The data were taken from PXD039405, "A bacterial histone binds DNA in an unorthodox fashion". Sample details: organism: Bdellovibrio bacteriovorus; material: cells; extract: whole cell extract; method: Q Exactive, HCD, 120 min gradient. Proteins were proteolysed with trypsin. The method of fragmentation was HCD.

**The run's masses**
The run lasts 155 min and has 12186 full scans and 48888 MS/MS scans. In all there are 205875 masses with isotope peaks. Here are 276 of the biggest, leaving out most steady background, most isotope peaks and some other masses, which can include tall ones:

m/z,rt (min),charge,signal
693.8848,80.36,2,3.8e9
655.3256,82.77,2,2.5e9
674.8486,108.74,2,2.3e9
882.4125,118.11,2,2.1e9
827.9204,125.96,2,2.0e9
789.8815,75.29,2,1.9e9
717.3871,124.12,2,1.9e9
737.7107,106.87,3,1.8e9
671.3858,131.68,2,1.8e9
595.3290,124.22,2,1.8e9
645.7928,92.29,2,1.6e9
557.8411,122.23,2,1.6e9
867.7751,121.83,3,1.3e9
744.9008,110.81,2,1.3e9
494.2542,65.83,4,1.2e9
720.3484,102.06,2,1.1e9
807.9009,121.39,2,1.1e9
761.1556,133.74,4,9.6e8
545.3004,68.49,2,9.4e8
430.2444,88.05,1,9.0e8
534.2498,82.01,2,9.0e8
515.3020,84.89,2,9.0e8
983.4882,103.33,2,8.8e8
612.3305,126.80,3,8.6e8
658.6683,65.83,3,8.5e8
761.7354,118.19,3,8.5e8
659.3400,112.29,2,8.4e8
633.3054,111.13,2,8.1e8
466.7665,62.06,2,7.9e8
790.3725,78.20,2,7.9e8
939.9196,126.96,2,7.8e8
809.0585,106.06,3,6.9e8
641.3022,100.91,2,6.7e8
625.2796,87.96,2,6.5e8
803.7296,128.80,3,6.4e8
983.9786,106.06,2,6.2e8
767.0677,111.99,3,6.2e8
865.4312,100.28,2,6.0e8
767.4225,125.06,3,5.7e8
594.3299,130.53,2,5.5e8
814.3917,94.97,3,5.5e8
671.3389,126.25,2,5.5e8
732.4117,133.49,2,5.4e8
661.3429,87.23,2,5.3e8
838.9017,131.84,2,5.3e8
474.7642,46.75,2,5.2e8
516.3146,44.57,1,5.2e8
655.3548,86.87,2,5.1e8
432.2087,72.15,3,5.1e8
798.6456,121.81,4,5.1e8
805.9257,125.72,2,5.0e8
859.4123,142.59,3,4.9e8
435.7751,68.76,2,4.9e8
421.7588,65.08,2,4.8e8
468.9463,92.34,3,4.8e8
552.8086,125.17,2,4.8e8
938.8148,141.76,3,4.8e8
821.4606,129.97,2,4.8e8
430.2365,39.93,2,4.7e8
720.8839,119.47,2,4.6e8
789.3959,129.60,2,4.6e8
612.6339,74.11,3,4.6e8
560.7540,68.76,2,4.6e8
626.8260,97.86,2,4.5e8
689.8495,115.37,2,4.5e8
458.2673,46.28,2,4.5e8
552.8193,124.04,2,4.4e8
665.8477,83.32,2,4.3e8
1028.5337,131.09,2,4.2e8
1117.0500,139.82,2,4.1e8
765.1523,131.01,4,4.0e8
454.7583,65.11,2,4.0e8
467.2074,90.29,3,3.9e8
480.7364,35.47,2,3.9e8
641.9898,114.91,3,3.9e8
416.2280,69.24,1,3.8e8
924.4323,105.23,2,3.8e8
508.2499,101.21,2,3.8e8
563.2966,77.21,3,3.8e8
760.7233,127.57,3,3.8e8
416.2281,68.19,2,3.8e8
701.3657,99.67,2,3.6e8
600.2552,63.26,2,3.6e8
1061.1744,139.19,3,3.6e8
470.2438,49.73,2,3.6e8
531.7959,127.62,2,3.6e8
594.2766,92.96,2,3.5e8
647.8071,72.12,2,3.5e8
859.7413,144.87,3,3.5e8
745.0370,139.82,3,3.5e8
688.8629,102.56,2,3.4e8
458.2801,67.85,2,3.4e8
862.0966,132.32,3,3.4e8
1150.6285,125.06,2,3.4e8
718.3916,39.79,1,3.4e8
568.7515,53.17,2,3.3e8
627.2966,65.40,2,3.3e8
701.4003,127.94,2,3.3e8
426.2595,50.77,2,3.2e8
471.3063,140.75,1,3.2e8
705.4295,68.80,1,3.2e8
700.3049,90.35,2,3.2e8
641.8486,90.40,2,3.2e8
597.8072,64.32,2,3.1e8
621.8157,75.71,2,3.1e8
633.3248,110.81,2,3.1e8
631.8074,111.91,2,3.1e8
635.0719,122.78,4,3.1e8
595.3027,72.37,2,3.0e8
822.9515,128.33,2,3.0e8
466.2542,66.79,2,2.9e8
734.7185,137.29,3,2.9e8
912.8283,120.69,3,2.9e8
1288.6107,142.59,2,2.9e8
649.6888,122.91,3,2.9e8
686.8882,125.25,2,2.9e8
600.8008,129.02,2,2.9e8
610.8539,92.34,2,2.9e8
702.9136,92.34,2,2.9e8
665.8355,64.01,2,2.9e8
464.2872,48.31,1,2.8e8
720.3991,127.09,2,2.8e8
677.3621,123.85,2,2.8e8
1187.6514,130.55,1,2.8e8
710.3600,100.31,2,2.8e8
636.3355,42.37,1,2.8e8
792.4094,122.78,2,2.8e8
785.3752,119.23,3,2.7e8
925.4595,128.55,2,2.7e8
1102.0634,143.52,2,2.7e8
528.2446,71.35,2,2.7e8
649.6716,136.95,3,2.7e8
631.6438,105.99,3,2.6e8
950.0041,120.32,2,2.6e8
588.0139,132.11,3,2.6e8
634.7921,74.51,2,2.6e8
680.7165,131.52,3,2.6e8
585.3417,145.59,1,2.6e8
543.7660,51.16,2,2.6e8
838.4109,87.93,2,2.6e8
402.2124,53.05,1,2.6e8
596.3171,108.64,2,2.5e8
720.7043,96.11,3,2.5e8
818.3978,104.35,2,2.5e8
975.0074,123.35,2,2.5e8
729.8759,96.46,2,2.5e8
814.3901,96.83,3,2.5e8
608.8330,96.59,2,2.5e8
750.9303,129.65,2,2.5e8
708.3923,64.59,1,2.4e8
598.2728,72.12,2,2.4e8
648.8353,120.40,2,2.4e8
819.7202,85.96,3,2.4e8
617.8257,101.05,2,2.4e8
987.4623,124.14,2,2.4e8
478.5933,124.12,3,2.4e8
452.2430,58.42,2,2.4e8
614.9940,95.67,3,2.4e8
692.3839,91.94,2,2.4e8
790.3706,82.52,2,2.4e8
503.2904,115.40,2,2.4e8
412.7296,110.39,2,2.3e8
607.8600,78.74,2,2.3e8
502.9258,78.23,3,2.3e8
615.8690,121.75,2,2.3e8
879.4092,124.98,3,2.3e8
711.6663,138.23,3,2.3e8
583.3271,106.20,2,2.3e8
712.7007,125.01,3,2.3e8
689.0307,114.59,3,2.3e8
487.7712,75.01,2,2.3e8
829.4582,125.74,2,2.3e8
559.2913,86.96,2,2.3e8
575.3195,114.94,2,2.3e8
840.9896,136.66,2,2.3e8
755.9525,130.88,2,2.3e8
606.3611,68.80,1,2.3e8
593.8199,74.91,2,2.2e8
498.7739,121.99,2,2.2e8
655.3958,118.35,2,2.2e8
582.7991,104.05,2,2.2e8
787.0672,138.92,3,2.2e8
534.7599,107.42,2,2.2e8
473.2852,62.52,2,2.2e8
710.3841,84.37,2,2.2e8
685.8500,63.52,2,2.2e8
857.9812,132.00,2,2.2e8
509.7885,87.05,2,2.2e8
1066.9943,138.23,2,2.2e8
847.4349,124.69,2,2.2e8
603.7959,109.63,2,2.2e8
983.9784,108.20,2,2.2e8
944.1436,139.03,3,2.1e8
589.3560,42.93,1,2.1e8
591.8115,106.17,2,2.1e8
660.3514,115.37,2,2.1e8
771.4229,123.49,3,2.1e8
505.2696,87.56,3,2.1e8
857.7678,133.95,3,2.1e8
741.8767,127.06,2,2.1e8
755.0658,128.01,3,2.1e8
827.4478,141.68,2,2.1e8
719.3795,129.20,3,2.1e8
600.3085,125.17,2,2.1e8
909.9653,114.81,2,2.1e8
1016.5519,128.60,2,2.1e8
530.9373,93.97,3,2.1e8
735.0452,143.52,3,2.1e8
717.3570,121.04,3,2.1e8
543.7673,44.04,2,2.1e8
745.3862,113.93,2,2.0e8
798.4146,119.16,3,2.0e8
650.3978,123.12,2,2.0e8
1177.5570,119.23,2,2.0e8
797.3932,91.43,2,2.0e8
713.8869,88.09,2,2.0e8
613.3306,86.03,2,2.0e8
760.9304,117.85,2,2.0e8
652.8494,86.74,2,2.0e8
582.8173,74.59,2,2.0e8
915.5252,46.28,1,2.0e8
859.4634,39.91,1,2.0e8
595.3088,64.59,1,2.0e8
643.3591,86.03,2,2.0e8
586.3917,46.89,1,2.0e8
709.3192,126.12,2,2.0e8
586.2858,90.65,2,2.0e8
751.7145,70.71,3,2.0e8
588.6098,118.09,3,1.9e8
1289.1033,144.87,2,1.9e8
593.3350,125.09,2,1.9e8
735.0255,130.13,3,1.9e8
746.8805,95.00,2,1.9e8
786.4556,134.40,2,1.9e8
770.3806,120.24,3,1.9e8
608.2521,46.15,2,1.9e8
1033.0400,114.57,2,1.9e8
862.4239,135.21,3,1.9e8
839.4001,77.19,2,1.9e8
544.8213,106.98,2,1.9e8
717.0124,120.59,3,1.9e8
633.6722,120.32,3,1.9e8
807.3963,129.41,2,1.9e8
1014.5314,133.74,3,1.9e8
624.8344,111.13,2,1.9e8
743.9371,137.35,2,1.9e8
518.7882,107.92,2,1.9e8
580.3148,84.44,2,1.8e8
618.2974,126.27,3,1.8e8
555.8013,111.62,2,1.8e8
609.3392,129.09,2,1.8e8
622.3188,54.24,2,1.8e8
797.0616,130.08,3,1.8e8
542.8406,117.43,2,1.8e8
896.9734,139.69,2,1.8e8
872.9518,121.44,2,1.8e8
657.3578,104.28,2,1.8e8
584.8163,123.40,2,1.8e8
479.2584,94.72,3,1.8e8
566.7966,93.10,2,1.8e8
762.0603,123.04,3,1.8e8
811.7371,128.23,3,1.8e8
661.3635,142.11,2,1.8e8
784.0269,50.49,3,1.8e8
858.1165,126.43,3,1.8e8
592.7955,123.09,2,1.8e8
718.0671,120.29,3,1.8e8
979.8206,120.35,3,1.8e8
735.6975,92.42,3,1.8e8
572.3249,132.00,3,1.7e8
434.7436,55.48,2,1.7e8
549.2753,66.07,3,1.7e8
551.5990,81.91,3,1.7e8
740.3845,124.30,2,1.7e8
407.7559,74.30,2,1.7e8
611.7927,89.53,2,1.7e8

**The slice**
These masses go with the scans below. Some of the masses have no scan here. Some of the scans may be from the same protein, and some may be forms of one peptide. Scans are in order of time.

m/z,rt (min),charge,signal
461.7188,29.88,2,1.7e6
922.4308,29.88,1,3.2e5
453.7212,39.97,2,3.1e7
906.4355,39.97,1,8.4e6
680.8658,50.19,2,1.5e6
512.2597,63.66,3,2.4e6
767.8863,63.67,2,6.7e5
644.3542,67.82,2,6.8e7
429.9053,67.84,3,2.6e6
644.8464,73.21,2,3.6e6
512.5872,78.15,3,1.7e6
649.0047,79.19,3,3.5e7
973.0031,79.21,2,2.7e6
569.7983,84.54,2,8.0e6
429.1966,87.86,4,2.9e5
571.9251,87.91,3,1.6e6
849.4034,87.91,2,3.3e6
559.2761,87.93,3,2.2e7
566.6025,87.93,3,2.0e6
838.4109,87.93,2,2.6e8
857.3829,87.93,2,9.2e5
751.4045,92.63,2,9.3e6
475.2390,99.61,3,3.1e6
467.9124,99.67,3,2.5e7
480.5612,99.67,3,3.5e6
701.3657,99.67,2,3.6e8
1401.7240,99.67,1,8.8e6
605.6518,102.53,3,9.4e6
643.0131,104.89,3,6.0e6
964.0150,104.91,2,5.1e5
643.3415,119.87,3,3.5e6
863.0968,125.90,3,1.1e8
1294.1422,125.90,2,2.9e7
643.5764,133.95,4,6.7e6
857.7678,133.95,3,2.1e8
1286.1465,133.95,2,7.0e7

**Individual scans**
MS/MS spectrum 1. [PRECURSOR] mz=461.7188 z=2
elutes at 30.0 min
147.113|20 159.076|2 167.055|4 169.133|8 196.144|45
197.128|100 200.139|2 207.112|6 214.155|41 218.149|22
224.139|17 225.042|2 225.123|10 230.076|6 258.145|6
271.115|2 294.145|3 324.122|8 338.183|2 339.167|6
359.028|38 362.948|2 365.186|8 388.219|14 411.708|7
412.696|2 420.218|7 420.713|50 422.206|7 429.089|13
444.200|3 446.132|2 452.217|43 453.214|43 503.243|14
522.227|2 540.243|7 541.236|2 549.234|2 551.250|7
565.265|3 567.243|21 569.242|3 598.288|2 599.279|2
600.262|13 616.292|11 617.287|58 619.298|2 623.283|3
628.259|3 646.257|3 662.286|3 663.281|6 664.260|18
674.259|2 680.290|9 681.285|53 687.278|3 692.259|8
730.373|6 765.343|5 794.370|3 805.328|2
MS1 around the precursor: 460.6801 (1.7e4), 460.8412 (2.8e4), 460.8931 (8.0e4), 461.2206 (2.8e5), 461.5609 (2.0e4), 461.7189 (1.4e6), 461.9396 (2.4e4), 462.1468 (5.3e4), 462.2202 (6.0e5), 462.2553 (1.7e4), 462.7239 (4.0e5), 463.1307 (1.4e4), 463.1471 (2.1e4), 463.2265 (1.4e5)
Proposed sequence: QINDSM(ox)AK - 0.99
From: Flagellin (fliC5, Q6H8R3)
Interpreted peaks: y1 147.113, y2 218.149, y3 365.186, y4 452.217, y5 567.243, y6 681.285, y7 794.370, y2-H2O 200.139, y4-CH4SO 388.219, y5-CH4SO 503.243, y5-H2O 549.234, y6-CH4SO 617.287, y6-H2O 663.281, y6-NH3 664.260, y7-CH4SO 730.373, b2-H2O 224.139, b2-NH3 225.123, b3-H2O 338.183, b3-NH3 339.167, b5-H2O 540.243, b6-H2O 687.278, a2 214.155

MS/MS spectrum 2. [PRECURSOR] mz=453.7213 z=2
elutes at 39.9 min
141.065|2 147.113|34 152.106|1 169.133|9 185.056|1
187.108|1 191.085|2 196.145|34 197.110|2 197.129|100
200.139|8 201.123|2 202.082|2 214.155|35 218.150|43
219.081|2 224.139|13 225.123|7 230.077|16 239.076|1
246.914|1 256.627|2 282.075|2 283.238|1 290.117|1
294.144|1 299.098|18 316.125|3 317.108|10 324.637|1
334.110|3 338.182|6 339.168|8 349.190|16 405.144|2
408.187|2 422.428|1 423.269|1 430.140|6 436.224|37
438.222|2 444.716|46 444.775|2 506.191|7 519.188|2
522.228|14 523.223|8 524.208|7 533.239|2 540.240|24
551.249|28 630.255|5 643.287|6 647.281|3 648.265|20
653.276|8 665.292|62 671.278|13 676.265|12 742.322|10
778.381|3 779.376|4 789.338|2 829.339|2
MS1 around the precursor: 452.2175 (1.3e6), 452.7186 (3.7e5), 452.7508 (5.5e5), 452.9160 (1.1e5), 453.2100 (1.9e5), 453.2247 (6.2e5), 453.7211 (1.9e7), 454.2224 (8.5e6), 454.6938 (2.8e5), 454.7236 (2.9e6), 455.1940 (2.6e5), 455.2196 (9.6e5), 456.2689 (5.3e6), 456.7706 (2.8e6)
Relative to scan 1, this peptide measures about 16.00 Da lighter. The peaks in common include scan 1's y1 and y2. Moved by the same mass: that scan's y3 to 349.190, y4 to 436.224, y5 to 551.249, y6 to 665.292, y7 to 778.381.
Proposed sequence: QINDSMAK - 0.99
From: Flagellin (fliC5, Q6H8R3)
Interpreted peaks: y1 147.113, y2 218.150, y3 349.190, y4 436.224, y5 551.249, y6 665.292, y7 778.381, y2-H2O 200.139, y2-NH3 201.123, y5-H2O 533.239, y6-H2O 647.281, y6-NH3 648.265, y6-NH3++ 324.637, b2-H2O 224.139, b2-NH3 225.123, b3-H2O 338.182, b3-NH3 339.168, b5-H2O 540.240, b6-H2O 671.278, b7-H2O 742.322, a2 214.155, precursor-H2O++ 444.716, internal-SM-CO 191.085, internal-ND-CO 202.082, internal-SM 219.081, internal-ND 230.077, internal-SMA 290.117, internal-NDS-H2O 299.098, internal-NDS 317.108, internal-DSMA 405.144

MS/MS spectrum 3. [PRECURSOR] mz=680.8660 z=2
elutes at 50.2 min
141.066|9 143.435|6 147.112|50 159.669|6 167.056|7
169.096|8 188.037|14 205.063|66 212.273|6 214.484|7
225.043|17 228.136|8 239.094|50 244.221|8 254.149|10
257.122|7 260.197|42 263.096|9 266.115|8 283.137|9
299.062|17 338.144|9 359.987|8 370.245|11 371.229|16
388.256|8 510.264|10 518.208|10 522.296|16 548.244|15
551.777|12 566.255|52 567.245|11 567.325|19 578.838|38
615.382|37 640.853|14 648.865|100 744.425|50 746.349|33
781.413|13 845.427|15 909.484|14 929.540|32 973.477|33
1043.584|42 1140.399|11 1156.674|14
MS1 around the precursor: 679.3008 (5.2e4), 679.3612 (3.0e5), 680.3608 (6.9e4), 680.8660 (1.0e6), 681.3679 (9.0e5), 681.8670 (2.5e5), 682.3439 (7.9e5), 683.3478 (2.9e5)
Proposed sequence: GM(ox)LNK(cam)EVQQLK - 0.75
From: Flagellin (fliC5, Q6H8R3), if the peptide is right
Interpreted peaks: y1 147.112, y2 260.197, y3 388.256, y5 615.382, y6 744.425, y7 929.540, y8 1043.584, y8++ 522.296, y9 1156.674, y9++ 578.838, b2 205.063, b6 746.349, b8 973.477, y3-H2O 370.245, y3-NH3 371.229, b2-CH4SO 141.066, b3-CH4SO 254.149, b8-CH4SO 909.484, precursor-CH4SO++ 648.865, internal-LN 228.136, internal-QQ 257.122

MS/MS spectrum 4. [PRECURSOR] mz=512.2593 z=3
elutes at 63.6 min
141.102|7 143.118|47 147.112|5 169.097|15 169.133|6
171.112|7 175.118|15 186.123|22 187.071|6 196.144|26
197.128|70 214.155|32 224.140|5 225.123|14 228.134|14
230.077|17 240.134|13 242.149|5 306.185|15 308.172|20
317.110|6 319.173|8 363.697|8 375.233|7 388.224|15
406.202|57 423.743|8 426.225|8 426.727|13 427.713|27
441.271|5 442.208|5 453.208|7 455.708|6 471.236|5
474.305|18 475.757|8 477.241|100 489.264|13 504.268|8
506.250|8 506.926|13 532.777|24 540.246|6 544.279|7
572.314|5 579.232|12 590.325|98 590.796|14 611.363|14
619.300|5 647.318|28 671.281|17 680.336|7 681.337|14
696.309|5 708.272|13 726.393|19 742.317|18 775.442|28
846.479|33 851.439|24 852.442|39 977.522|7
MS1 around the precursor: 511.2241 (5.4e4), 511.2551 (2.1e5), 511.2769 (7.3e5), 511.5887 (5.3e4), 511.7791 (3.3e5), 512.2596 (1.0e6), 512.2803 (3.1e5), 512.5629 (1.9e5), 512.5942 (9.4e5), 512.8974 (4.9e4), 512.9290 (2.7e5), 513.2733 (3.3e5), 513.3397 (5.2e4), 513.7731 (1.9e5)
Relative to scan 2, the neutral mass is about 628.33 Da heavier. Moved by the same mass: scan 2's y1 to 775.442 (y7 here), y2 to 846.479 (y8 here), y3 to 977.522 (y9 here).
Proposed sequence: QINDSMAK(cam)LASGSR - 0.90
From: Flagellin (fliC5, Q6H8R3)
Interpreted peaks: y1 175.118, y3 319.173, y4 406.202, y5 477.241, y6 590.325, y7 775.442, y7++ 388.224, y8 846.479, y8++ 423.743, y9 977.522, y9++ 489.264, y10++ 532.777, y12++ 647.318, b2 242.149, y6-H2O 572.314, b2-H2O 224.140, b2-NH3 225.123, b4-H2O 453.208, b5-H2O 540.246, b6-H2O 671.281, b7-H2O 742.317, a2 214.155, precursor-H2O+++ 506.250, internal-IN 228.134, internal-ND 230.077, internal-NDS 317.110

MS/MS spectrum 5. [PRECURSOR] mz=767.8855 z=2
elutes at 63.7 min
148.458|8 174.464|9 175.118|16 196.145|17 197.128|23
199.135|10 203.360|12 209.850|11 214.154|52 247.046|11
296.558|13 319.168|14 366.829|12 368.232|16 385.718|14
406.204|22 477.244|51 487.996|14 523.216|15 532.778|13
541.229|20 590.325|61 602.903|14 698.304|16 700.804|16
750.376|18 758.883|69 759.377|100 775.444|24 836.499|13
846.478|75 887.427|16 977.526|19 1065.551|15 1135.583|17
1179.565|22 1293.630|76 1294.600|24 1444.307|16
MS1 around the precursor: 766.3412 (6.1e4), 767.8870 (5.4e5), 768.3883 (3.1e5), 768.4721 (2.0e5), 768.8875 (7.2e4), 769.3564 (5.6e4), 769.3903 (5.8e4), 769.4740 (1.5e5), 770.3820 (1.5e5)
Same neutral mass as scan 4, in a different charge state and at about the same time. Shared peaks include that scan's y3, y4, y5, y6, y7, y8, y9 and y10++.
Proposed sequence: QINDSMAK(cam)LASGSR - 0.90
From: Flagellin (fliC5, Q6H8R3)
Interpreted peaks: y1 175.118, y3 319.168, y4 406.204, y5 477.244, y6 590.325, y7 775.444, y8 846.478, y9 977.526, y10++ 532.778, y11 1179.565, y12 1293.630, b5-NH3 541.229, a2 214.154, precursor-H2O++ 758.883, precursor-NH3++ 759.377

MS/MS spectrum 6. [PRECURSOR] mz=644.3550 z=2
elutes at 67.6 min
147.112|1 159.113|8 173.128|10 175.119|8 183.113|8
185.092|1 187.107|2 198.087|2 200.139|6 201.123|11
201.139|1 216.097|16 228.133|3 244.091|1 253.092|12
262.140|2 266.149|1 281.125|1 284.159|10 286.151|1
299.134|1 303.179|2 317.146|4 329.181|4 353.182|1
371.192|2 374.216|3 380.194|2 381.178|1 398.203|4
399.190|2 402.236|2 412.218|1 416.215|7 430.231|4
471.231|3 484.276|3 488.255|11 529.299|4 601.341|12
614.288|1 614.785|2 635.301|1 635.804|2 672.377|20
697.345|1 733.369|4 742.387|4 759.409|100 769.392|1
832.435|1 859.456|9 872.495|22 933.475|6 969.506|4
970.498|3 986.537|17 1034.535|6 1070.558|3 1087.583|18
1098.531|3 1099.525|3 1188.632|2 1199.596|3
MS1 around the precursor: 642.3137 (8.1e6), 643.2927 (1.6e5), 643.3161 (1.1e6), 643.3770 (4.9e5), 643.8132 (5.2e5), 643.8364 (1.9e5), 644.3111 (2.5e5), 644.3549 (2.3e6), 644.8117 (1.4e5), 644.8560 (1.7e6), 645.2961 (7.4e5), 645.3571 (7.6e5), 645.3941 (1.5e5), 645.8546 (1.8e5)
Proposed sequence: VTTNISALNAQR - 0.50; or VTTNISAINAQR - 0.50
The I/L forms fit the peaks equally well.
From: Flagellin (fliC5, Q6H8R3)
Interpreted peaks for the first candidate: y1 175.119, y2 303.179, y3 374.216, y4 488.255, y5 601.341, y6 672.377, y7 759.409, y8 872.495, y9 986.537, y10 1087.583, y11 1188.632, b2 201.123, b4 416.215, b5 529.299, y2-NH3 286.151, y4-NH3 471.231, y7-NH3 742.387, y9-NH3 969.506, y10-NH3 1070.558, b2-H2O 183.113, b3-H2O 284.159, b4-H2O 398.203, b4-NH3 399.190, a2 173.128, internal-TN-H2O 198.087, internal-NI-CO 200.139, internal-TN 216.097, internal-NI 228.133, internal-TTN-H2O 299.134, internal-TTN 317.146, internal-TNI 329.181, internal-TTNI 430.231

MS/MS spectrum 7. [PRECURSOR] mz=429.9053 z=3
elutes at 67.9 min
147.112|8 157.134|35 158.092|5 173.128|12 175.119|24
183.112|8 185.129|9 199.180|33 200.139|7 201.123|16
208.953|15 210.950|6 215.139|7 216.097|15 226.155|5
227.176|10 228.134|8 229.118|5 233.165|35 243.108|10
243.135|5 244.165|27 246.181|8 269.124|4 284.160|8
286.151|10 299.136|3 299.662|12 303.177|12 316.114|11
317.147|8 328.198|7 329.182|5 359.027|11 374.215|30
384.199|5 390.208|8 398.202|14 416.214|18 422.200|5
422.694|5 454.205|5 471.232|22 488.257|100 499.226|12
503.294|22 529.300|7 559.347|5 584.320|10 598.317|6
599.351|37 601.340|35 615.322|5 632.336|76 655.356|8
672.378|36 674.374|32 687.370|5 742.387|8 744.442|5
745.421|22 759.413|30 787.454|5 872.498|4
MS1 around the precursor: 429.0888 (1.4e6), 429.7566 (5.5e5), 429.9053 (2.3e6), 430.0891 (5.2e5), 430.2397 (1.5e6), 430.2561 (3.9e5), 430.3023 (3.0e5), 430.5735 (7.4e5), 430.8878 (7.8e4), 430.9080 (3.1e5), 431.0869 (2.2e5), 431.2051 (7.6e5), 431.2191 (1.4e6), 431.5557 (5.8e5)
Proposed sequence: VTTNISALNAQR - 0.50; or VTTNISAINAQR - 0.50
The I/L forms fit the peaks equally well.
From: Flagellin (fliC5, Q6H8R3)
Interpreted peaks for the first candidate: y1 175.119, y2 303.177, y3 374.215, y4 488.257, y5 601.340, y6 672.378, y7 759.413, y8 872.498, b2 201.123, b4 416.214, b5 529.300, b7 687.370, y1-NH3 158.092, y2-NH3 286.151, y4-NH3 471.232, y5-NH3 584.320, y6-NH3 655.356, y7-NH3 742.387, b2-H2O 183.112, b3-H2O 284.160, b4-H2O 398.202, b6-H2O 598.317, a2 173.128, internal-AL-CO 157.134, internal-AL 185.129, internal-NI-CO 200.139, internal-TN 216.097, internal-NI 228.134, internal-TTN-H2O 299.136, internal-TTN 317.147, internal-TNI 329.182

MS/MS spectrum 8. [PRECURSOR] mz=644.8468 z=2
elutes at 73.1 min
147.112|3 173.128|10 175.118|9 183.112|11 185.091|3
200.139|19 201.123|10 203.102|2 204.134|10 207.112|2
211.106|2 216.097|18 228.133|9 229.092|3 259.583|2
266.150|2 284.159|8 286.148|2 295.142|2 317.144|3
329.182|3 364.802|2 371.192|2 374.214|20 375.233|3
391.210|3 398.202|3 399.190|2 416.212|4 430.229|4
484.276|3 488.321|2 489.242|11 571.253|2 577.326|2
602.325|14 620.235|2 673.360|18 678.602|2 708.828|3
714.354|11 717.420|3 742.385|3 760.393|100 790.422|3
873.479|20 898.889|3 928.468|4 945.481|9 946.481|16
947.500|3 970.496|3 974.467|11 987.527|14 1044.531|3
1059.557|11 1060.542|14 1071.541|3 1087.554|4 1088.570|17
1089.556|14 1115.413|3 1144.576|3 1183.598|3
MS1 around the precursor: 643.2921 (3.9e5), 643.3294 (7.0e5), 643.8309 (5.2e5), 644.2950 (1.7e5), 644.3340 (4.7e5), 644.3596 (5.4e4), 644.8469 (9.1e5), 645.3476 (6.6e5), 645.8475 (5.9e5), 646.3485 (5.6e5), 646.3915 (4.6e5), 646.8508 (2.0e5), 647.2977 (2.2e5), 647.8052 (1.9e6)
Proposed sequence: VTTNISALN(deam)AQR - 0.50; or VTTNISAIN(deam)AQR - 0.50
The I/L forms fit the peaks equally well.
From: Flagellin (fliC5, Q6H8R3)
Interpreted peaks for the first candidate: y1 175.118, y3 374.214, y4 489.242, y5 602.325, y6 673.360, y7 760.393, y8 873.479, y9 987.527, y10 1088.570, b2 201.123, b4 416.212, y2-NH3 286.148, y7-H2O 742.385, y9-NH3 970.496, y10-NH3 1071.541, b2-H2O 183.112, b3-H2O 284.159, b4-H2O 398.202, b4-NH3 399.190, a2 173.128, internal-TT-H2O 185.091, internal-NI-CO 200.139, internal-TT 203.102, internal-TN 216.097, internal-NI 228.133, internal-TTN 317.144, internal-TNI 329.182, internal-ALN(deam)A 371.192, internal-TTNI 430.229

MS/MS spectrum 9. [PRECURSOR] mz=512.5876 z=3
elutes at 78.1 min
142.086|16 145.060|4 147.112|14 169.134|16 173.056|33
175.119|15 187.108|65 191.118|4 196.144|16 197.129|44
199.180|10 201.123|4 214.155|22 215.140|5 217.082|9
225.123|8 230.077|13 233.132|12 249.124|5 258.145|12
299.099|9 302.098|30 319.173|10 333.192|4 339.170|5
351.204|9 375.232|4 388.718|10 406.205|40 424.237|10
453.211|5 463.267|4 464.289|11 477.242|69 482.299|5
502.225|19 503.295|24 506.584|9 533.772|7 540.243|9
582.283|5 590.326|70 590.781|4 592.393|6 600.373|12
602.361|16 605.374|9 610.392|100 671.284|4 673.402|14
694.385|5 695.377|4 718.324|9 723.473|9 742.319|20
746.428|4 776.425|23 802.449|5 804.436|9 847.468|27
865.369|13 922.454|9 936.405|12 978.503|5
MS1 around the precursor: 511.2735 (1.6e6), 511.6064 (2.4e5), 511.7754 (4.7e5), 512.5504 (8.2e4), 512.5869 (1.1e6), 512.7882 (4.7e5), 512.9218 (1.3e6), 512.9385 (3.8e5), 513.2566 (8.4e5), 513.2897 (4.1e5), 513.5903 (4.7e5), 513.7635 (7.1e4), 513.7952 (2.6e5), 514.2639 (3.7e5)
Compared with scan 5, the neutral mass is about 0.98 Da heavier. Recurring here: scan 5's y1, y3, y4, y5 and y6. Shifted by that mass: that scan's y7 to 776.425, y8 to 847.468, y9 to 978.503.
Proposed sequence: QINDSMAK(cm)LASGSR - 0.75
From: Flagellin (fliC5, Q6H8R3), if the peptide is right
Interpreted peaks: y1 175.119, y3 319.173, y4 406.205, y5 477.242, y6 590.326, y7 776.425, y7++ 388.718, y8 847.468, y8++ 424.237, y9 978.503, y11++ 590.781, b2-NH3 225.123, b3-NH3 339.170, b4-H2O 453.211, b5-H2O 540.243, b6-H2O 671.284, b7-H2O 742.319, a2 214.155, precursor-H2O+++ 506.584

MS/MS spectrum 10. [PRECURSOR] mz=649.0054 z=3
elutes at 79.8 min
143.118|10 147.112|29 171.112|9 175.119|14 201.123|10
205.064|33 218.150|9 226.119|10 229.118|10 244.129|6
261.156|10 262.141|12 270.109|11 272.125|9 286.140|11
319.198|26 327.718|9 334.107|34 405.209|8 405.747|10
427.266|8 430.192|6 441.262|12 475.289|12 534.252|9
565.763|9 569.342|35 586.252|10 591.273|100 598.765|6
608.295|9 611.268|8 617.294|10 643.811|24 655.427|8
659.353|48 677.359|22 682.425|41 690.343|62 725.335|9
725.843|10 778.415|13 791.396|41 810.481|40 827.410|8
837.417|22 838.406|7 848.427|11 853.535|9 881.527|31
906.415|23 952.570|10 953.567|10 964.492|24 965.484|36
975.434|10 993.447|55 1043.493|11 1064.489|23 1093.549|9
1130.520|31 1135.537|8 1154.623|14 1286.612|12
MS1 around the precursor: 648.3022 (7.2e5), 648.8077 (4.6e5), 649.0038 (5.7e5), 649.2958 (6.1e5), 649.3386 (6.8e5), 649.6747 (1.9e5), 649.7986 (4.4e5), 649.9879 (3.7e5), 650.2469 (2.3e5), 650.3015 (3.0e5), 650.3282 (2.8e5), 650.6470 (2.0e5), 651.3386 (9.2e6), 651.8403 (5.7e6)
Proposed sequence: LRELGIQAASDTVGETER - 0.99
From: Flagellin (fliC5, Q6H8R3)
Interpreted peaks: y1 175.119, y3 405.209, y4 534.252, y5 591.273, y6 690.343, y7 791.396, y8 906.415, y9 993.447, y10 1064.489, y11 1135.537, y16++ 838.406, b5 569.342, b6 682.425, b7 810.481, b7++ 405.747, b8 881.527, b8++ 441.262, b9 952.570, b11 1154.623, y9-H2O 975.434, internal-LG-CO 143.118, internal-LG 171.112, internal-TV 201.123, internal-VGE 286.140, b9 iso1 953.567

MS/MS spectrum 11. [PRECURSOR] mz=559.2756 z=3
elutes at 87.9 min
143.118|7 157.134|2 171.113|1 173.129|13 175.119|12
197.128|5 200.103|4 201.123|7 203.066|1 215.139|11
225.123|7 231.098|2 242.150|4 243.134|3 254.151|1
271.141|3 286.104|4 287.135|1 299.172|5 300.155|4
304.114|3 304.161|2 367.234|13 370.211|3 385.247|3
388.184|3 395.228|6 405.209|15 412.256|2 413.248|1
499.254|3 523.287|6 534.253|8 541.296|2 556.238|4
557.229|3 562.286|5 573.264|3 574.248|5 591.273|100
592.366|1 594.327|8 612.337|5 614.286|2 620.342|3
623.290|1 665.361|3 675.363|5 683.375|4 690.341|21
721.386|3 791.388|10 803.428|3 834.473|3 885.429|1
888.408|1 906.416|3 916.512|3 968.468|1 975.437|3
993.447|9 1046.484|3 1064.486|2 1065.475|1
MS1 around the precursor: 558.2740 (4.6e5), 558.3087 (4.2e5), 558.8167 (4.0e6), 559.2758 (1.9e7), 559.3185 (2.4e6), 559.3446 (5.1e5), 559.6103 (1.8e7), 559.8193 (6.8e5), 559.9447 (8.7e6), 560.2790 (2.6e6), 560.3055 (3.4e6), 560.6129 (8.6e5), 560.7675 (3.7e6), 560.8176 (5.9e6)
Compared with scan 10, this peptide measures about 269.19 Da lighter. The peaks in common include that scan's y3, y4, y5, y6, y7, y8, y9 and y10. Moved by the same mass: that scan's b5 to 300.155 (b3 here), b7 to 541.296 (b5 here), b8 to 612.337 (b6 here), b9 to 683.375 (b7 here), b11 to 885.429 (b9 here).
Proposed sequence: ELGIQAASDTVGETER - 0.99
From: Flagellin (fliC5, Q6H8R3)
Interpreted peaks: y1 175.119, y2 304.161, y3 405.209, y4 534.253, y5 591.273, y6 690.341, y7 791.388, y8 906.416, y9 993.447, y10 1064.486, b2 243.134, b3 300.155, b5 541.296, b6 612.337, b7 683.375, b9 885.429, y2-NH3 287.135, y3-NH3 388.184, y5-H2O 573.264, y5-NH3 574.248, y8-H2O 888.408, y9-H2O 975.437, y10-H2O 1046.484, y12-H2O++ 623.290, b2-H2O 225.123, b4-H2O 395.228, b5-H2O 523.287, b6-H2O 594.327, b7-H2O 665.361, b10-H2O 968.468, a2 215.139, internal-LG-CO 143.118, internal-LG 171.113, internal-TV-CO 173.129, internal-QA 200.103, internal-TV 201.123, internal-SD 203.066, internal-ET 231.098, internal-IQ 242.150, internal-QAA 271.141, internal-SDT-H2O 286.104, internal-GIQ 299.172, internal-SDT 304.114, internal-GIQA 370.211, internal-LGIQ 412.256

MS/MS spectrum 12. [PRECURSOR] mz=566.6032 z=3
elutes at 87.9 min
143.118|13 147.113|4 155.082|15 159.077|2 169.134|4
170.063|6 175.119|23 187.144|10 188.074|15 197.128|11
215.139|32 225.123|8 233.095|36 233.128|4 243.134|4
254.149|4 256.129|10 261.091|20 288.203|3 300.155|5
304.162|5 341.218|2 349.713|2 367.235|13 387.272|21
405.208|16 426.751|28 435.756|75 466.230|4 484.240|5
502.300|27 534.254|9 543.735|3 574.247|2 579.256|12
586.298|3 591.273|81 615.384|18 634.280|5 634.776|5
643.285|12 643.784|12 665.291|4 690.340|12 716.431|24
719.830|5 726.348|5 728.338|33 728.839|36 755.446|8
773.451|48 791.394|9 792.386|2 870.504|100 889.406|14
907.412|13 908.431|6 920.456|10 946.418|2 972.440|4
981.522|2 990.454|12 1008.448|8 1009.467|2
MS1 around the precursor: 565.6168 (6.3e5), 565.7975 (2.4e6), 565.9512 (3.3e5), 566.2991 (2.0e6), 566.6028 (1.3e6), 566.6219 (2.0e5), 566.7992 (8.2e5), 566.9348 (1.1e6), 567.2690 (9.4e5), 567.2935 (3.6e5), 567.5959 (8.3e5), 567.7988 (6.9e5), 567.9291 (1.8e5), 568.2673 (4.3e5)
Compared with scan 11, the neutral mass is about 21.98 Da heavier. Shared peaks include that scan's b3, y1, y2, y3, y4, y5, y6 and y7. Moved by the same mass: scan 11's b9 to 907.412.
Proposed sequence: ELGIQAASDTVGETER with a sodium ion in place of a proton (+21.982 Da); the site is not settled - 0.90
From: Flagellin (fliC5, Q6H8R3)
Interpreted peaks: y1 175.119, y2 304.162, y3 405.208, y4 534.254, y5 591.273, y6 690.340, y7 791.394, y10++ 543.735, y11++ 579.256, y12++ 643.285, y14++ 728.338, b2 243.134, b3 300.155, b9 907.412, y5-NH3 574.247, y12-H2O++ 634.280, y12-NH3++ 634.776, y14-NH3++ 719.830, b2-H2O 225.123, b9-H2O 889.406, b10-H2O 990.454, a2 215.139, y12++ iso1 643.784, y14++ iso1 728.839

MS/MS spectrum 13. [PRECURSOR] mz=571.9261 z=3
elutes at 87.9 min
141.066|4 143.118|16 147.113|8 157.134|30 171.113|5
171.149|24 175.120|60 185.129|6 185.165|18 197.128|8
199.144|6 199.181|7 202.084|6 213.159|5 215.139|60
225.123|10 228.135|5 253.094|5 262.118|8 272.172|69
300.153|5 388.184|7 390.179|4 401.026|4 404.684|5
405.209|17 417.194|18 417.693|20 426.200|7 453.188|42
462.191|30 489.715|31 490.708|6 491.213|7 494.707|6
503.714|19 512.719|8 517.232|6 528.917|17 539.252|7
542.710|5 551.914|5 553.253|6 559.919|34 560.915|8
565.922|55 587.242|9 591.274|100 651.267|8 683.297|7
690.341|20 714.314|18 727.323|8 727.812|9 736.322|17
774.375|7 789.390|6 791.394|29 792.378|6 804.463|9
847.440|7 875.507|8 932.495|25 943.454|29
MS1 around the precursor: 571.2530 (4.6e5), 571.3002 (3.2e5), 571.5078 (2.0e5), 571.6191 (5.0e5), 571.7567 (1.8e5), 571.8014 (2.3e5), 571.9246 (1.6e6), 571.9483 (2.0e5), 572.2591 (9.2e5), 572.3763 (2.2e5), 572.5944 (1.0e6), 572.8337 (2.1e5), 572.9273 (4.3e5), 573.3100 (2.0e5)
Relative to scan 11, the neutral mass is about 37.95 Da heavier. Recurring here: that scan's b3, y1, y3, y5, y6 and y7.
Proposed sequence: ELGIQAASDTVGETER plus a calcium ion in place of two protons (+37.947 Da), site not determined - 0.90
From: Flagellin (fliC5, Q6H8R3)
Interpreted peaks: y1 175.120, y3 405.209, y5 591.274, y6 690.341, y7 791.394, y11++ 587.242, y12++ 651.267, y14++ 736.322, y14+++ 491.213, b3 300.153, y3-NH3 388.184, y4-NH3 517.232, y7-NH3 774.375, y10-H2O++ 542.710, y14-H2O++ 727.323, y14-NH3++ 727.812, b2-H2O 225.123, a2 215.139, precursor-H2O+++ 565.922, internal-LG-CO 143.118, internal-LG 171.113

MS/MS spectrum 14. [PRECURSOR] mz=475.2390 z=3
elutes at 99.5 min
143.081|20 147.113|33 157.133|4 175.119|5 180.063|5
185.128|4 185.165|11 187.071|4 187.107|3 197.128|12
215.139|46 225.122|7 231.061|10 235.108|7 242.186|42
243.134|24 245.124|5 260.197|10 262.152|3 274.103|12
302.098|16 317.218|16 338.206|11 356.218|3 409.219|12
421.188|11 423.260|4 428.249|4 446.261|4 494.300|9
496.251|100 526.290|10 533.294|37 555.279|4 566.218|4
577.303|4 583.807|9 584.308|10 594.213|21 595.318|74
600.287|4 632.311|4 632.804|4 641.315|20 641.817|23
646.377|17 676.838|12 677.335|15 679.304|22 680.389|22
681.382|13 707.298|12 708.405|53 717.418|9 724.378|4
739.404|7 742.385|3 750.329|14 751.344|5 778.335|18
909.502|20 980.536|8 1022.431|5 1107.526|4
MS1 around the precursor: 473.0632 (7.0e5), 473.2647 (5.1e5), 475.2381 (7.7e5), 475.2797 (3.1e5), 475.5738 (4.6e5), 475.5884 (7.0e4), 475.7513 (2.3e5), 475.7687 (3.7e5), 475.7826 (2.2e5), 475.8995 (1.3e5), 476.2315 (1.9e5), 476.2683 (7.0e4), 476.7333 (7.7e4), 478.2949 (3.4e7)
Proposed sequence: unassigned

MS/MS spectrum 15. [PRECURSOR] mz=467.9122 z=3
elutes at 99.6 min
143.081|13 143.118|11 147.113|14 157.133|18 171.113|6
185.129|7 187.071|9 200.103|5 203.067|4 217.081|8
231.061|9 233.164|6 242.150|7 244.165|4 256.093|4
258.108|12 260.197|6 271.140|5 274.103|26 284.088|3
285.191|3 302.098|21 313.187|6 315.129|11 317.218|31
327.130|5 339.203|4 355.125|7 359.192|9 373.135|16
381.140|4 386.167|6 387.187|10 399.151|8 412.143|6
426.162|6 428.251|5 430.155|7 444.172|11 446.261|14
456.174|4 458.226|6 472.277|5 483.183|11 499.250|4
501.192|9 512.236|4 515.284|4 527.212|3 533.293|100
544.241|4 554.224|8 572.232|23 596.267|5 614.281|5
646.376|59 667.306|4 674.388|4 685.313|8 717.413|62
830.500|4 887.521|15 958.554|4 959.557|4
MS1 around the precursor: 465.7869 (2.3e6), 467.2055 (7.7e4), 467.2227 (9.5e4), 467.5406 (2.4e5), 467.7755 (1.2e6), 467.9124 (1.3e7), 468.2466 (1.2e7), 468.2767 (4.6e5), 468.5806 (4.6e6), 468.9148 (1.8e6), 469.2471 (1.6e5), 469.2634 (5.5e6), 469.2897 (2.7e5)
Proposed sequence: AADDAAGLAISEGLK - 0.99
From: Flagellin (fliC5, Q6H8R3)
Interpreted peaks: y1 147.113, y2 260.197, y3 317.218, y4 446.261, y5 533.293, y6 646.376, y7 717.413, y8 830.500, y9 887.521, y10 958.554, b2 143.081, b3 258.108, b4 373.135, b5 444.172, b7 572.232, b8 685.313, y4-H2O 428.251, y5-H2O 515.284, b4-H2O 355.125, b5-H2O 426.162, b7-H2O 554.224, b8-H2O 667.306, internal-GL-CO 143.118, internal-LA-CO 157.133, internal-GL 171.113, internal-LA 185.129, internal-AD 187.071, internal-AAG 200.103, internal-DD-CO 203.067, internal-SE 217.081, internal-DD 231.061, internal-AGL 242.150, internal-SEG-H2O 256.093, internal-SEG 274.103, internal-ADD 302.098, internal-AAGL 313.187, internal-DAAG 315.129, internal-ISEG 387.187, y10 iso1 959.557

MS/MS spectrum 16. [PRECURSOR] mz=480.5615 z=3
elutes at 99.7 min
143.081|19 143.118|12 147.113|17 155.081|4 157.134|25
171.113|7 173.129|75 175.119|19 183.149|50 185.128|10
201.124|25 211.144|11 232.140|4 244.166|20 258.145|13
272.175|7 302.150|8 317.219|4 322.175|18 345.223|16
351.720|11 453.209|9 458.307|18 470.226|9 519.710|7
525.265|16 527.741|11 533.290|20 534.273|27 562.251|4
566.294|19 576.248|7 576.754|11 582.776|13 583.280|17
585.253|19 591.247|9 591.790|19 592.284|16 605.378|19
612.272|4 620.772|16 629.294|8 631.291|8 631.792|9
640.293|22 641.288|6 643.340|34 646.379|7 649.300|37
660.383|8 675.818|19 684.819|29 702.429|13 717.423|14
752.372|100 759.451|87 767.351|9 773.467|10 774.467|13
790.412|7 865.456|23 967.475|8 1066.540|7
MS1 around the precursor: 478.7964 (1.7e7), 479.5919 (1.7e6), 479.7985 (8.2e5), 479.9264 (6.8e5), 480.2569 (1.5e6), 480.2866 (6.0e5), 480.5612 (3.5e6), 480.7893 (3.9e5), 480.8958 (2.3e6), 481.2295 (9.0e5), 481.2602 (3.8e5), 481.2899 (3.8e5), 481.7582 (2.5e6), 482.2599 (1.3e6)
Against scan 15, the neutral mass is about 37.95 Da heavier. Shared peaks include that scan's b2, y1, y3, y5, y6 and y7.
Proposed sequence: AADDAAGLAISEGLK with a calcium ion in place of two protons (+37.947 Da); the site is not settled - 0.90
From: Flagellin (fliC5, Q6H8R3)
Interpreted peaks: y1 147.113, y3 317.219, y5 533.290, y6 646.379, y7 717.423, y12++ 591.790, y13++ 649.300, y14++ 684.819, b2 143.081, y5-H2O++ 258.145, y12-H2O++ 582.776, y12-NH3++ 583.280, y13-H2O++ 640.293, y14-H2O++ 675.818

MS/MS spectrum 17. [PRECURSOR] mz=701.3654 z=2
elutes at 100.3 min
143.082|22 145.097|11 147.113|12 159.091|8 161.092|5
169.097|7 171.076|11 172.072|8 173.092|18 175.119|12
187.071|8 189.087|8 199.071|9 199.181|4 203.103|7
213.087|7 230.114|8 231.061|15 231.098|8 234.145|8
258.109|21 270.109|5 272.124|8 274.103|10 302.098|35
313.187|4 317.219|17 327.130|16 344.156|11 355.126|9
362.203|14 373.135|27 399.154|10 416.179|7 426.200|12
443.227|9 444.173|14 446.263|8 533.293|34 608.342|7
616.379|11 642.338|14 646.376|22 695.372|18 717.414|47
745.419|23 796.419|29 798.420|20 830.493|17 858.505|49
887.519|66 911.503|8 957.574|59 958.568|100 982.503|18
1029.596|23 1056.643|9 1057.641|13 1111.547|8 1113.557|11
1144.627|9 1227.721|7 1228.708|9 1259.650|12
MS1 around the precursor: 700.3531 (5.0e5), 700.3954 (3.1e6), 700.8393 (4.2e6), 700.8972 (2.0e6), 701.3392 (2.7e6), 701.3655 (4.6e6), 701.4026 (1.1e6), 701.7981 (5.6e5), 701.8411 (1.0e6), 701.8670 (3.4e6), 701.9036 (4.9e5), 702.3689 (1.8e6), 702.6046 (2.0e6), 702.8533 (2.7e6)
The same neutral mass as scan 15, at another charge. The peaks in common include that scan's y1, y3, y4, y5, y6, y7, y8 and y9.
Proposed sequence: AADDAAGLAISEGLK - 0.99
From: Flagellin (fliC5, Q6H8R3)
Interpreted peaks: y1 147.113, y3 317.219, y4 446.263, y5 533.293, y6 646.376, y7 717.414, y8 830.493, y9 887.519, y11 1029.596, y12 1144.627, y13 1259.650, b2 143.082, b3 258.109, b4 373.135, b5 444.173, b4-H2O 355.126, a3 230.114, a5 416.179, internal-AD 187.071, internal-DD 231.061, internal-SEG 274.103, internal-ADD 302.098, internal-AAGL 313.187
Likely co-fragmented peptide: TAGNVVIEQSLLR/2 at m/z 700.40, with b2 173.092, y1 175.119, b4 344.156, b5 443.227, y5 616.379, y6 745.419, y7 858.505, y8 957.574, y9 1056.643

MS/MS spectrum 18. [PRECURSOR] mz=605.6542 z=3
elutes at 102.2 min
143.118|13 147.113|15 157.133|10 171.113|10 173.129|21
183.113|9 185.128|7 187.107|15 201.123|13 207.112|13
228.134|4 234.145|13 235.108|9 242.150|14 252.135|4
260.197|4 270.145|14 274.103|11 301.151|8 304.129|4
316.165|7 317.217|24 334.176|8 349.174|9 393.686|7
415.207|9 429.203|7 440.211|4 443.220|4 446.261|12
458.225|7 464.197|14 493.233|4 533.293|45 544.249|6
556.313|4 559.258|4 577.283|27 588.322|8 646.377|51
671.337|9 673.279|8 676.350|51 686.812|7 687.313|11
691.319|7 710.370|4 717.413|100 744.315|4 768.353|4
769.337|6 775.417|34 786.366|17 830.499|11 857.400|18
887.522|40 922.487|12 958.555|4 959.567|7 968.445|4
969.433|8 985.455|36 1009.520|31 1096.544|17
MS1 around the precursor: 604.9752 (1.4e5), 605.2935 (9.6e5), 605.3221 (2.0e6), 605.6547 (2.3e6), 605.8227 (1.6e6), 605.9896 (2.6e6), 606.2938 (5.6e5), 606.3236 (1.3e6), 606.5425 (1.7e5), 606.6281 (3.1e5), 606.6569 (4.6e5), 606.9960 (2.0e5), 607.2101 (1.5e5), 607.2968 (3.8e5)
Relative to scan 17, the neutral mass is about 413.22 Da heavier. Recurring here: that scan's y1, y3, y4, y5, y6, y7, y8 and y9. Moved by the same mass: that scan's b2 to 556.313 (b5 here), b3 to 671.337 (b6 here), b4 to 786.366 (b7 here), b5 to 857.400 (b8 here).
Proposed sequence: INK(cm)AADDAAGLAISEGLK - 0.70
From: Flagellin (fliC5, Q6H8R3), if the peptide is right
Interpreted peaks: y1 147.113, y2 260.197, y3 317.217, y4 446.261, y5 533.293, y6 646.377, y7 717.413, y8 830.499, y9 887.522, y10 958.555, b2 228.134, b5 556.313, b6 671.337, b7 786.366, b7++ 393.686, b8 857.400, b8++ 429.203, b10 985.455, b10++ 493.233, b5-NH3++ 270.145, b7-H2O 768.353, b7-NH3 769.337, b14-H2O++ 676.350, internal-GL-CO 143.118, internal-LA-CO 157.133, internal-GL 171.113, internal-IS-CO 173.129, internal-IS-H2O 183.113, internal-LA 185.128, internal-IS 201.123, internal-AGL 242.150, internal-SEG 274.103, internal-NK(cm) 301.151

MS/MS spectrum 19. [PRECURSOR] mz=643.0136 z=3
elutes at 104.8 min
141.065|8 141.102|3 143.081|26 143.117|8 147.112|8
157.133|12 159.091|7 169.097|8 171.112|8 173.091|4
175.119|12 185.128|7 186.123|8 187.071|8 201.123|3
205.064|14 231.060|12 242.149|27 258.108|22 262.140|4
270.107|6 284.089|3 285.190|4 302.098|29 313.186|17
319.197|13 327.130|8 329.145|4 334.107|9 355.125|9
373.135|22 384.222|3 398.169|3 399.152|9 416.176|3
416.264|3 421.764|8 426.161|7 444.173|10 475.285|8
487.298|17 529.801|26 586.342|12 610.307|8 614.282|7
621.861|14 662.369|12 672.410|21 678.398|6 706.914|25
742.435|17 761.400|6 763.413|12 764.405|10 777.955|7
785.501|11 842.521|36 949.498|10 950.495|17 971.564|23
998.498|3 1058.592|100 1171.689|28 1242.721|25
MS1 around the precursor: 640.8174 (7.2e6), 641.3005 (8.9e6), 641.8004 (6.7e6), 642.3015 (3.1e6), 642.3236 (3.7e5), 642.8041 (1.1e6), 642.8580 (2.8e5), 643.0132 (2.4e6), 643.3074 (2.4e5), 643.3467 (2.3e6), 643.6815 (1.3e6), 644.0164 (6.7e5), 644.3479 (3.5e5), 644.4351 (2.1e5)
Against scan 17, this peptide measures about 525.30 Da heavier. The peaks in common include that scan's b2, b3, b4 and b5. Moved by the same mass: that scan's y1 to 672.410 (y5 here), y3 to 842.521 (y7 here), y4 to 971.564 (y8 here), y5 to 1058.592 (y9 here), y6 to 1171.689 (y10 here).
Proposed sequence: AADDAAGLAISEGLK(cam)AQIR - 0.90
From: Flagellin (fliC5, Q6H8R3)
Interpreted peaks: y1 175.119, y3 416.264, y4 487.298, y5 672.410, y6 785.501, y7 842.521, y7++ 421.764, y8 971.564, y9 1058.592, y9++ 529.801, y10 1171.689, y10++ 586.342, y11 1242.721, y11++ 621.861, y12++ 678.398, y13++ 706.914, y14++ 742.435, y15++ 777.955, b2 143.081, b3 258.108, b4 373.135, b5 444.173, b4-H2O 355.125, b5-H2O 426.161, a5 416.176, internal-GL-CO 143.117, internal-LA-CO 157.133, internal-GL 171.112, internal-LA 185.128, internal-AD 187.071, internal-IS 201.123, internal-DD 231.060, internal-QI 242.149, internal-ADD 302.098, internal-AQI 313.186

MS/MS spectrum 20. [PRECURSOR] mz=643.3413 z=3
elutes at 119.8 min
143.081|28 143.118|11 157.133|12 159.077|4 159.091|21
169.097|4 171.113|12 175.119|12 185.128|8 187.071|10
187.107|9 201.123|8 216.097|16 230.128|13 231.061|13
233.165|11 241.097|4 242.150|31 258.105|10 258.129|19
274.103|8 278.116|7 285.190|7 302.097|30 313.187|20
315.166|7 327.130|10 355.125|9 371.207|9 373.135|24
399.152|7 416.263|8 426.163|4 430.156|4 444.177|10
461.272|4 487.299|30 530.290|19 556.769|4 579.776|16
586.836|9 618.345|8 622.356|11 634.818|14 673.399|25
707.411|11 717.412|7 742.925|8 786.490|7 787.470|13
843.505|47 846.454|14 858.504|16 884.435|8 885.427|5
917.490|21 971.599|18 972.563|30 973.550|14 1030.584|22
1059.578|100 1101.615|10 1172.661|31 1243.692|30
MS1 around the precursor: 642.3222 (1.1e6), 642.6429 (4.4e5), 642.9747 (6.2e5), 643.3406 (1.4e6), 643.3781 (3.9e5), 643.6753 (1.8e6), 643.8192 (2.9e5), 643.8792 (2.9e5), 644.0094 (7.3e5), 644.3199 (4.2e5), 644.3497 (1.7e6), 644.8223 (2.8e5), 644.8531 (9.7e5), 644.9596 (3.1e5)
Against scan 19, the neutral mass is about 0.98 Da heavier. Shared peaks include scan 19's b2, b3, b4, b5, y1, y3 and y4. Shifted by that mass, divided by the ion's charge: that scan's y5 to 673.399, y6 to 786.490, y7 to 843.505, y9 to 1059.578, y9++ to 530.290.
Proposed sequence: AADDAAGLAISEGLK(cm)AQIR - 0.75
From: Flagellin (fliC5, Q6H8R3), if the peptide is right
Interpreted peaks: y1 175.119, y3 416.263, y4 487.299, y5 673.399, y6 786.490, y7 843.505, y9 1059.578, y9++ 530.290, y10 1172.661, y10++ 586.836, y11 1243.692, y11++ 622.356, y13++ 707.411, y14++ 742.925, b2 143.081, b3 258.105, b4 373.135, b5 444.177, b4-H2O 355.125, b5-H2O 426.163, internal-GL-CO 143.118, internal-LA-CO 157.133, internal-AD-CO 159.077, internal-GL 171.113, internal-LA 185.128, internal-AD 187.071, internal-IS 201.123, internal-DD 231.061, internal-QI 242.150, internal-SEG 274.103, internal-ADD 302.097, internal-AQI 313.187

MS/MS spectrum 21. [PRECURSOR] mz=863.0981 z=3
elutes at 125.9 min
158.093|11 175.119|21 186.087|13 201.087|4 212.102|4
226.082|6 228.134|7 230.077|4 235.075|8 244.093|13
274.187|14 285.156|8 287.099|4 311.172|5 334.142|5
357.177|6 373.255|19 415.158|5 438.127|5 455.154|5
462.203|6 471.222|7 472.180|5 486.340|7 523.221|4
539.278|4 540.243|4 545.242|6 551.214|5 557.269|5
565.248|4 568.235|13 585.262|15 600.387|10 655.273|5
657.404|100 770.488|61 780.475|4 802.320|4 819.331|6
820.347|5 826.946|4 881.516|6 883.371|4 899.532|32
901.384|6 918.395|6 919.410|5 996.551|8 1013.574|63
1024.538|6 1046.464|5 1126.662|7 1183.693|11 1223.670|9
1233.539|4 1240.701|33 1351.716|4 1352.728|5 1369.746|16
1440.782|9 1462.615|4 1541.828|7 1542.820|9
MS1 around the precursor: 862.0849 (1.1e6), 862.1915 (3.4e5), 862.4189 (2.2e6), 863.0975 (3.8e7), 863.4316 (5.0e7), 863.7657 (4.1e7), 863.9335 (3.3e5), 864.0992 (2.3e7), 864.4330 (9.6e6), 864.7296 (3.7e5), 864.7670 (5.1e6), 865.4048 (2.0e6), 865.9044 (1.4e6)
Proposed sequence: NANDGISM(ox)VQTAEGGLNEIGNIVVR - 0.99
From: Flagellin (fliC5, Q6H8R3)
Interpreted peaks: y1 175.119, y2 274.187, y3 373.255, y4 486.340, y5 600.387, y6 657.404, y7 770.488, y8 899.532, y9 1013.574, y10 1126.662, y12 1240.701, y13 1369.746, y14 1440.782, y15 1541.828, b2 186.087, b4 415.158, b5 472.180, b6 585.262, b8 819.331, b9 918.395, b10 1046.464, y8-H2O 881.516, y9-NH3 996.551, y12-NH3 1223.670, y13-NH3 1352.728, b5-NH3 455.154, b6-NH3 568.235, b7-NH3 655.273, a2 158.093, a6 557.269, internal-AE 201.087, internal-NE-H2O 226.082, internal-VQ 228.134, internal-ND 230.077, internal-SM(ox) 235.075, internal-NE 244.093, internal-GLN 285.156, internal-NDG 287.099, internal-SM(ox)V 334.142, internal-LNE 357.177, internal-SM(ox)VQ 462.203, y15 iso1 1542.820

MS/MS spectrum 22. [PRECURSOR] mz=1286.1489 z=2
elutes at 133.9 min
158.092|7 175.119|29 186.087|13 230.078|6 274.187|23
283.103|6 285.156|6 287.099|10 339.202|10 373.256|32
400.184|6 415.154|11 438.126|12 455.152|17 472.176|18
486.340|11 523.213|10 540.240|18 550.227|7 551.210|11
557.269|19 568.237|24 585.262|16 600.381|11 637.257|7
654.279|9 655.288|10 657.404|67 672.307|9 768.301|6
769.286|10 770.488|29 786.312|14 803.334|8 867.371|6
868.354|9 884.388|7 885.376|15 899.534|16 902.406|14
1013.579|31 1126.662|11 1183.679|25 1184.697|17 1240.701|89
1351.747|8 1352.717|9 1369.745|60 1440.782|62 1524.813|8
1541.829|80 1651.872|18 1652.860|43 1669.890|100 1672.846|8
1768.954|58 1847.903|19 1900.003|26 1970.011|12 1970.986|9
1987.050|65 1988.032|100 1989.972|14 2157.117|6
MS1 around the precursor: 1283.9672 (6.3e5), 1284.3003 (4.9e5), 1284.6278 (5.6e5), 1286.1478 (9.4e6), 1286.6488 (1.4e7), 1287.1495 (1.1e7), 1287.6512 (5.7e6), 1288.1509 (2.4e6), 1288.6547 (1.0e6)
Relative to scan 21, this peptide measures about 15.99 Da lighter. Recurring here: scan 21's y7, y8, y9, y10, y12, y13, y14 and y15. Shifted by that mass: that scan's b8 to 803.334, b9 to 902.406.
Proposed sequence: NANDGISMVQTAEGGLNEIGNIVVR - 0.99
From: Flagellin (fliC5, Q6H8R3)
Interpreted peaks: y1 175.119, y2 274.187, y3 373.256, y4 486.340, y5 600.381, y6 657.404, y7 770.488, y8 899.534, y9 1013.579, y10 1126.662, y11 1183.679, y12 1240.701, y13 1369.745, y14 1440.782, y15 1541.829, y16 1669.890, y17 1768.954, y18 1900.003, y19 1987.050, y21 2157.117, b2 186.087, b4 415.154, b5 472.176, b6 585.262, b8 803.334, b9 902.406, y13-H2O 1351.747, y13-NH3 1352.717, y15-NH3 1524.813, y16-H2O 1651.872, y16-NH3 1652.860, y19-NH3 1970.011, b3-NH3 283.103, b5-NH3 455.152, b6-NH3 568.237, b7-H2O 654.279, b8-NH3 786.312, b9-H2O 884.388, b9-NH3 885.376, a2 158.092, a6 557.269, internal-ND 230.078, internal-GLN 285.156, internal-NDG 287.099, internal-NDGI 400.184

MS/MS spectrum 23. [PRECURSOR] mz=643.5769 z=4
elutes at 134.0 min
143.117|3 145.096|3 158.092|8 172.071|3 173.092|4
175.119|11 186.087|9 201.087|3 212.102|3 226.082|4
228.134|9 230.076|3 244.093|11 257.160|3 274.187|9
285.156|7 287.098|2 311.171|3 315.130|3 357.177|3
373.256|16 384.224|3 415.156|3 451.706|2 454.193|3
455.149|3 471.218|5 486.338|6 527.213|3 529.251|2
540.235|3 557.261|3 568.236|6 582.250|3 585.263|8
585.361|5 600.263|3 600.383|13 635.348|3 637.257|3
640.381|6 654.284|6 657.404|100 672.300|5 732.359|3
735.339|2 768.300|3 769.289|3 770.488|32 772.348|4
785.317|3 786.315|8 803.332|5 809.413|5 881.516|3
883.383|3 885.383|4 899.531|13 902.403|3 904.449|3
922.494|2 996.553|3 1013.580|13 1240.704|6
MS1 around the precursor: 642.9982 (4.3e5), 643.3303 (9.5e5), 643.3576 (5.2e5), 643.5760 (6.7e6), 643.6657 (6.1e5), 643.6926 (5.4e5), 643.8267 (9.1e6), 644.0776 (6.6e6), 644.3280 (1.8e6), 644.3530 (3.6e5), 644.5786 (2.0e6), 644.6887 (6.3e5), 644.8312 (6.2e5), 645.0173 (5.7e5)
The same neutral mass as scan 22, in a different charge state and at about the same time. The peaks in common include that scan's y3, y4, y5, y6, y7, y8, y9 and y12.
Proposed sequence: NANDGISMVQTAEGGLNEIGNIVVR - 0.99
From: Flagellin (fliC5, Q6H8R3)
Interpreted peaks: y1 175.119, y2 274.187, y3 373.256, y4 486.338, y5 600.383, y6 657.404, y7 770.488, y8 899.531, y9 1013.580, y12 1240.704, b2 186.087, b4 415.156, b6 585.263, b7 672.300, b8 803.332, b9 902.403, y2-NH3 257.160, y6-NH3 640.381, y8-H2O 881.516, y9-NH3 996.553, b5-NH3 455.149, b6-NH3 568.236, b7-H2O 654.284, b8-H2O 785.317, b8-NH3 786.315, b9-NH3 885.383, a2 158.092, internal-TA-CO 145.096, internal-GN 172.071, internal-TA 173.092, internal-AE 201.087, internal-VQ 228.134, internal-ND 230.076, internal-GLN 285.156, internal-NDG 287.098, internal-LNE 357.177, internal-GNIV 384.224
Likely co-fragmented peptide: NEAALTEYLLSSGLGNFK/3 at m/z 643.00, with b2 244.093, b3 315.130, y6 635.348, y8 809.413, y9 922.494

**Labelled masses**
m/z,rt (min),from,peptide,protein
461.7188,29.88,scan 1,QINDSM(ox)AK,fliC5
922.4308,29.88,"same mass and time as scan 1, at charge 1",QINDSM(ox)AK,fliC5
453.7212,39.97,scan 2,QINDSMAK,fliC5
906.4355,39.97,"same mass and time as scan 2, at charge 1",QINDSMAK,fliC5
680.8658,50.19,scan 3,GM(ox)LNK(cam)EVQQLK (uncertain),"fliC5, if the peptide is right"
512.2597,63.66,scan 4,QINDSMAK(cam)LASGSR,fliC5
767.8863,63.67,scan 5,QINDSMAK(cam)LASGSR,fliC5
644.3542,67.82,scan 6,VTTNISALNAQR (I or L uncertain),fliC5
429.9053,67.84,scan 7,VTTNISALNAQR (I or L uncertain),fliC5
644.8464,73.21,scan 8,VTTNISALN(deam)AQR (I or L uncertain),fliC5
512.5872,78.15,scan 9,QINDSMAK(cm)LASGSR (uncertain),"fliC5, if the peptide is right"
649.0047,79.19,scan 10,LRELGIQAASDTVGETER,fliC5
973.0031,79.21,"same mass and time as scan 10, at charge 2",LRELGIQAASDTVGETER,fliC5
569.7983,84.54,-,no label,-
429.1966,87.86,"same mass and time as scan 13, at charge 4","ELGIQAASDTVGETER, carrying a calcium ion in place of two protons (+37.947 Da) at an undetermined site",fliC5
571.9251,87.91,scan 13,ELGIQAASDTVGETER with a calcium ion in place of two protons (+37.947 Da); the site is not settled,fliC5
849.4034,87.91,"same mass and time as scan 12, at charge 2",ELGIQAASDTVGETER + a sodium ion in place of a proton (+21.982 Da) (site open),fliC5
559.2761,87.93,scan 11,ELGIQAASDTVGETER,fliC5
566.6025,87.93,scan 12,ELGIQAASDTVGETER + a sodium ion in place of a proton (+21.982 Da) (site open),fliC5
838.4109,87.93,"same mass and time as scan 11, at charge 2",ELGIQAASDTVGETER,fliC5
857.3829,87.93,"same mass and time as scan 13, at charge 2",ELGIQAASDTVGETER with a calcium ion in place of two protons (+37.947 Da) (unlocalised),fliC5
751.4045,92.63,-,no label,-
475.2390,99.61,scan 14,no label,-
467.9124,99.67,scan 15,AADDAAGLAISEGLK,fliC5
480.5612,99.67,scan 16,"AADDAAGLAISEGLK plus a calcium ion in place of two protons (+37.947 Da), site not determined",fliC5
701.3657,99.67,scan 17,AADDAAGLAISEGLK,fliC5
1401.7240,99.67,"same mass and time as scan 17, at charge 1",AADDAAGLAISEGLK,fliC5
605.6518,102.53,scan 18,INK(cm)AADDAAGLAISEGLK (uncertain),"fliC5, if the peptide is right"
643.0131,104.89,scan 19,AADDAAGLAISEGLK(cam)AQIR,fliC5
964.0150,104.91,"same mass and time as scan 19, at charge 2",AADDAAGLAISEGLK(cam)AQIR,fliC5
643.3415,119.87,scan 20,AADDAAGLAISEGLK(cm)AQIR (uncertain),"fliC5, if the peptide is right"
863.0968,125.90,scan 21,NANDGISM(ox)VQTAEGGLNEIGNIVVR,fliC5
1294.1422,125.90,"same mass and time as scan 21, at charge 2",NANDGISM(ox)VQTAEGGLNEIGNIVVR,fliC5
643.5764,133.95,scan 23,NANDGISMVQTAEGGLNEIGNIVVR,fliC5
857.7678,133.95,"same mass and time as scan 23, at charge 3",NANDGISMVQTAEGGLNEIGNIVVR,fliC5
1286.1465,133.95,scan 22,NANDGISMVQTAEGGLNEIGNIVVR,fliC5

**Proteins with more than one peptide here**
- Scans 1, 2, 4, 5, 6, 7, 8, 10, 11, 12, 13, 15, 16, 17, 19, 21, 22 and 23: 8 peptides of Flagellin (fliC5, Q6H8R3). These scans cover residues 5-16, 24-37, 41-59 and 67-109 of its 277 residues. Scans 3, 9, 18 and 20 may belong here too.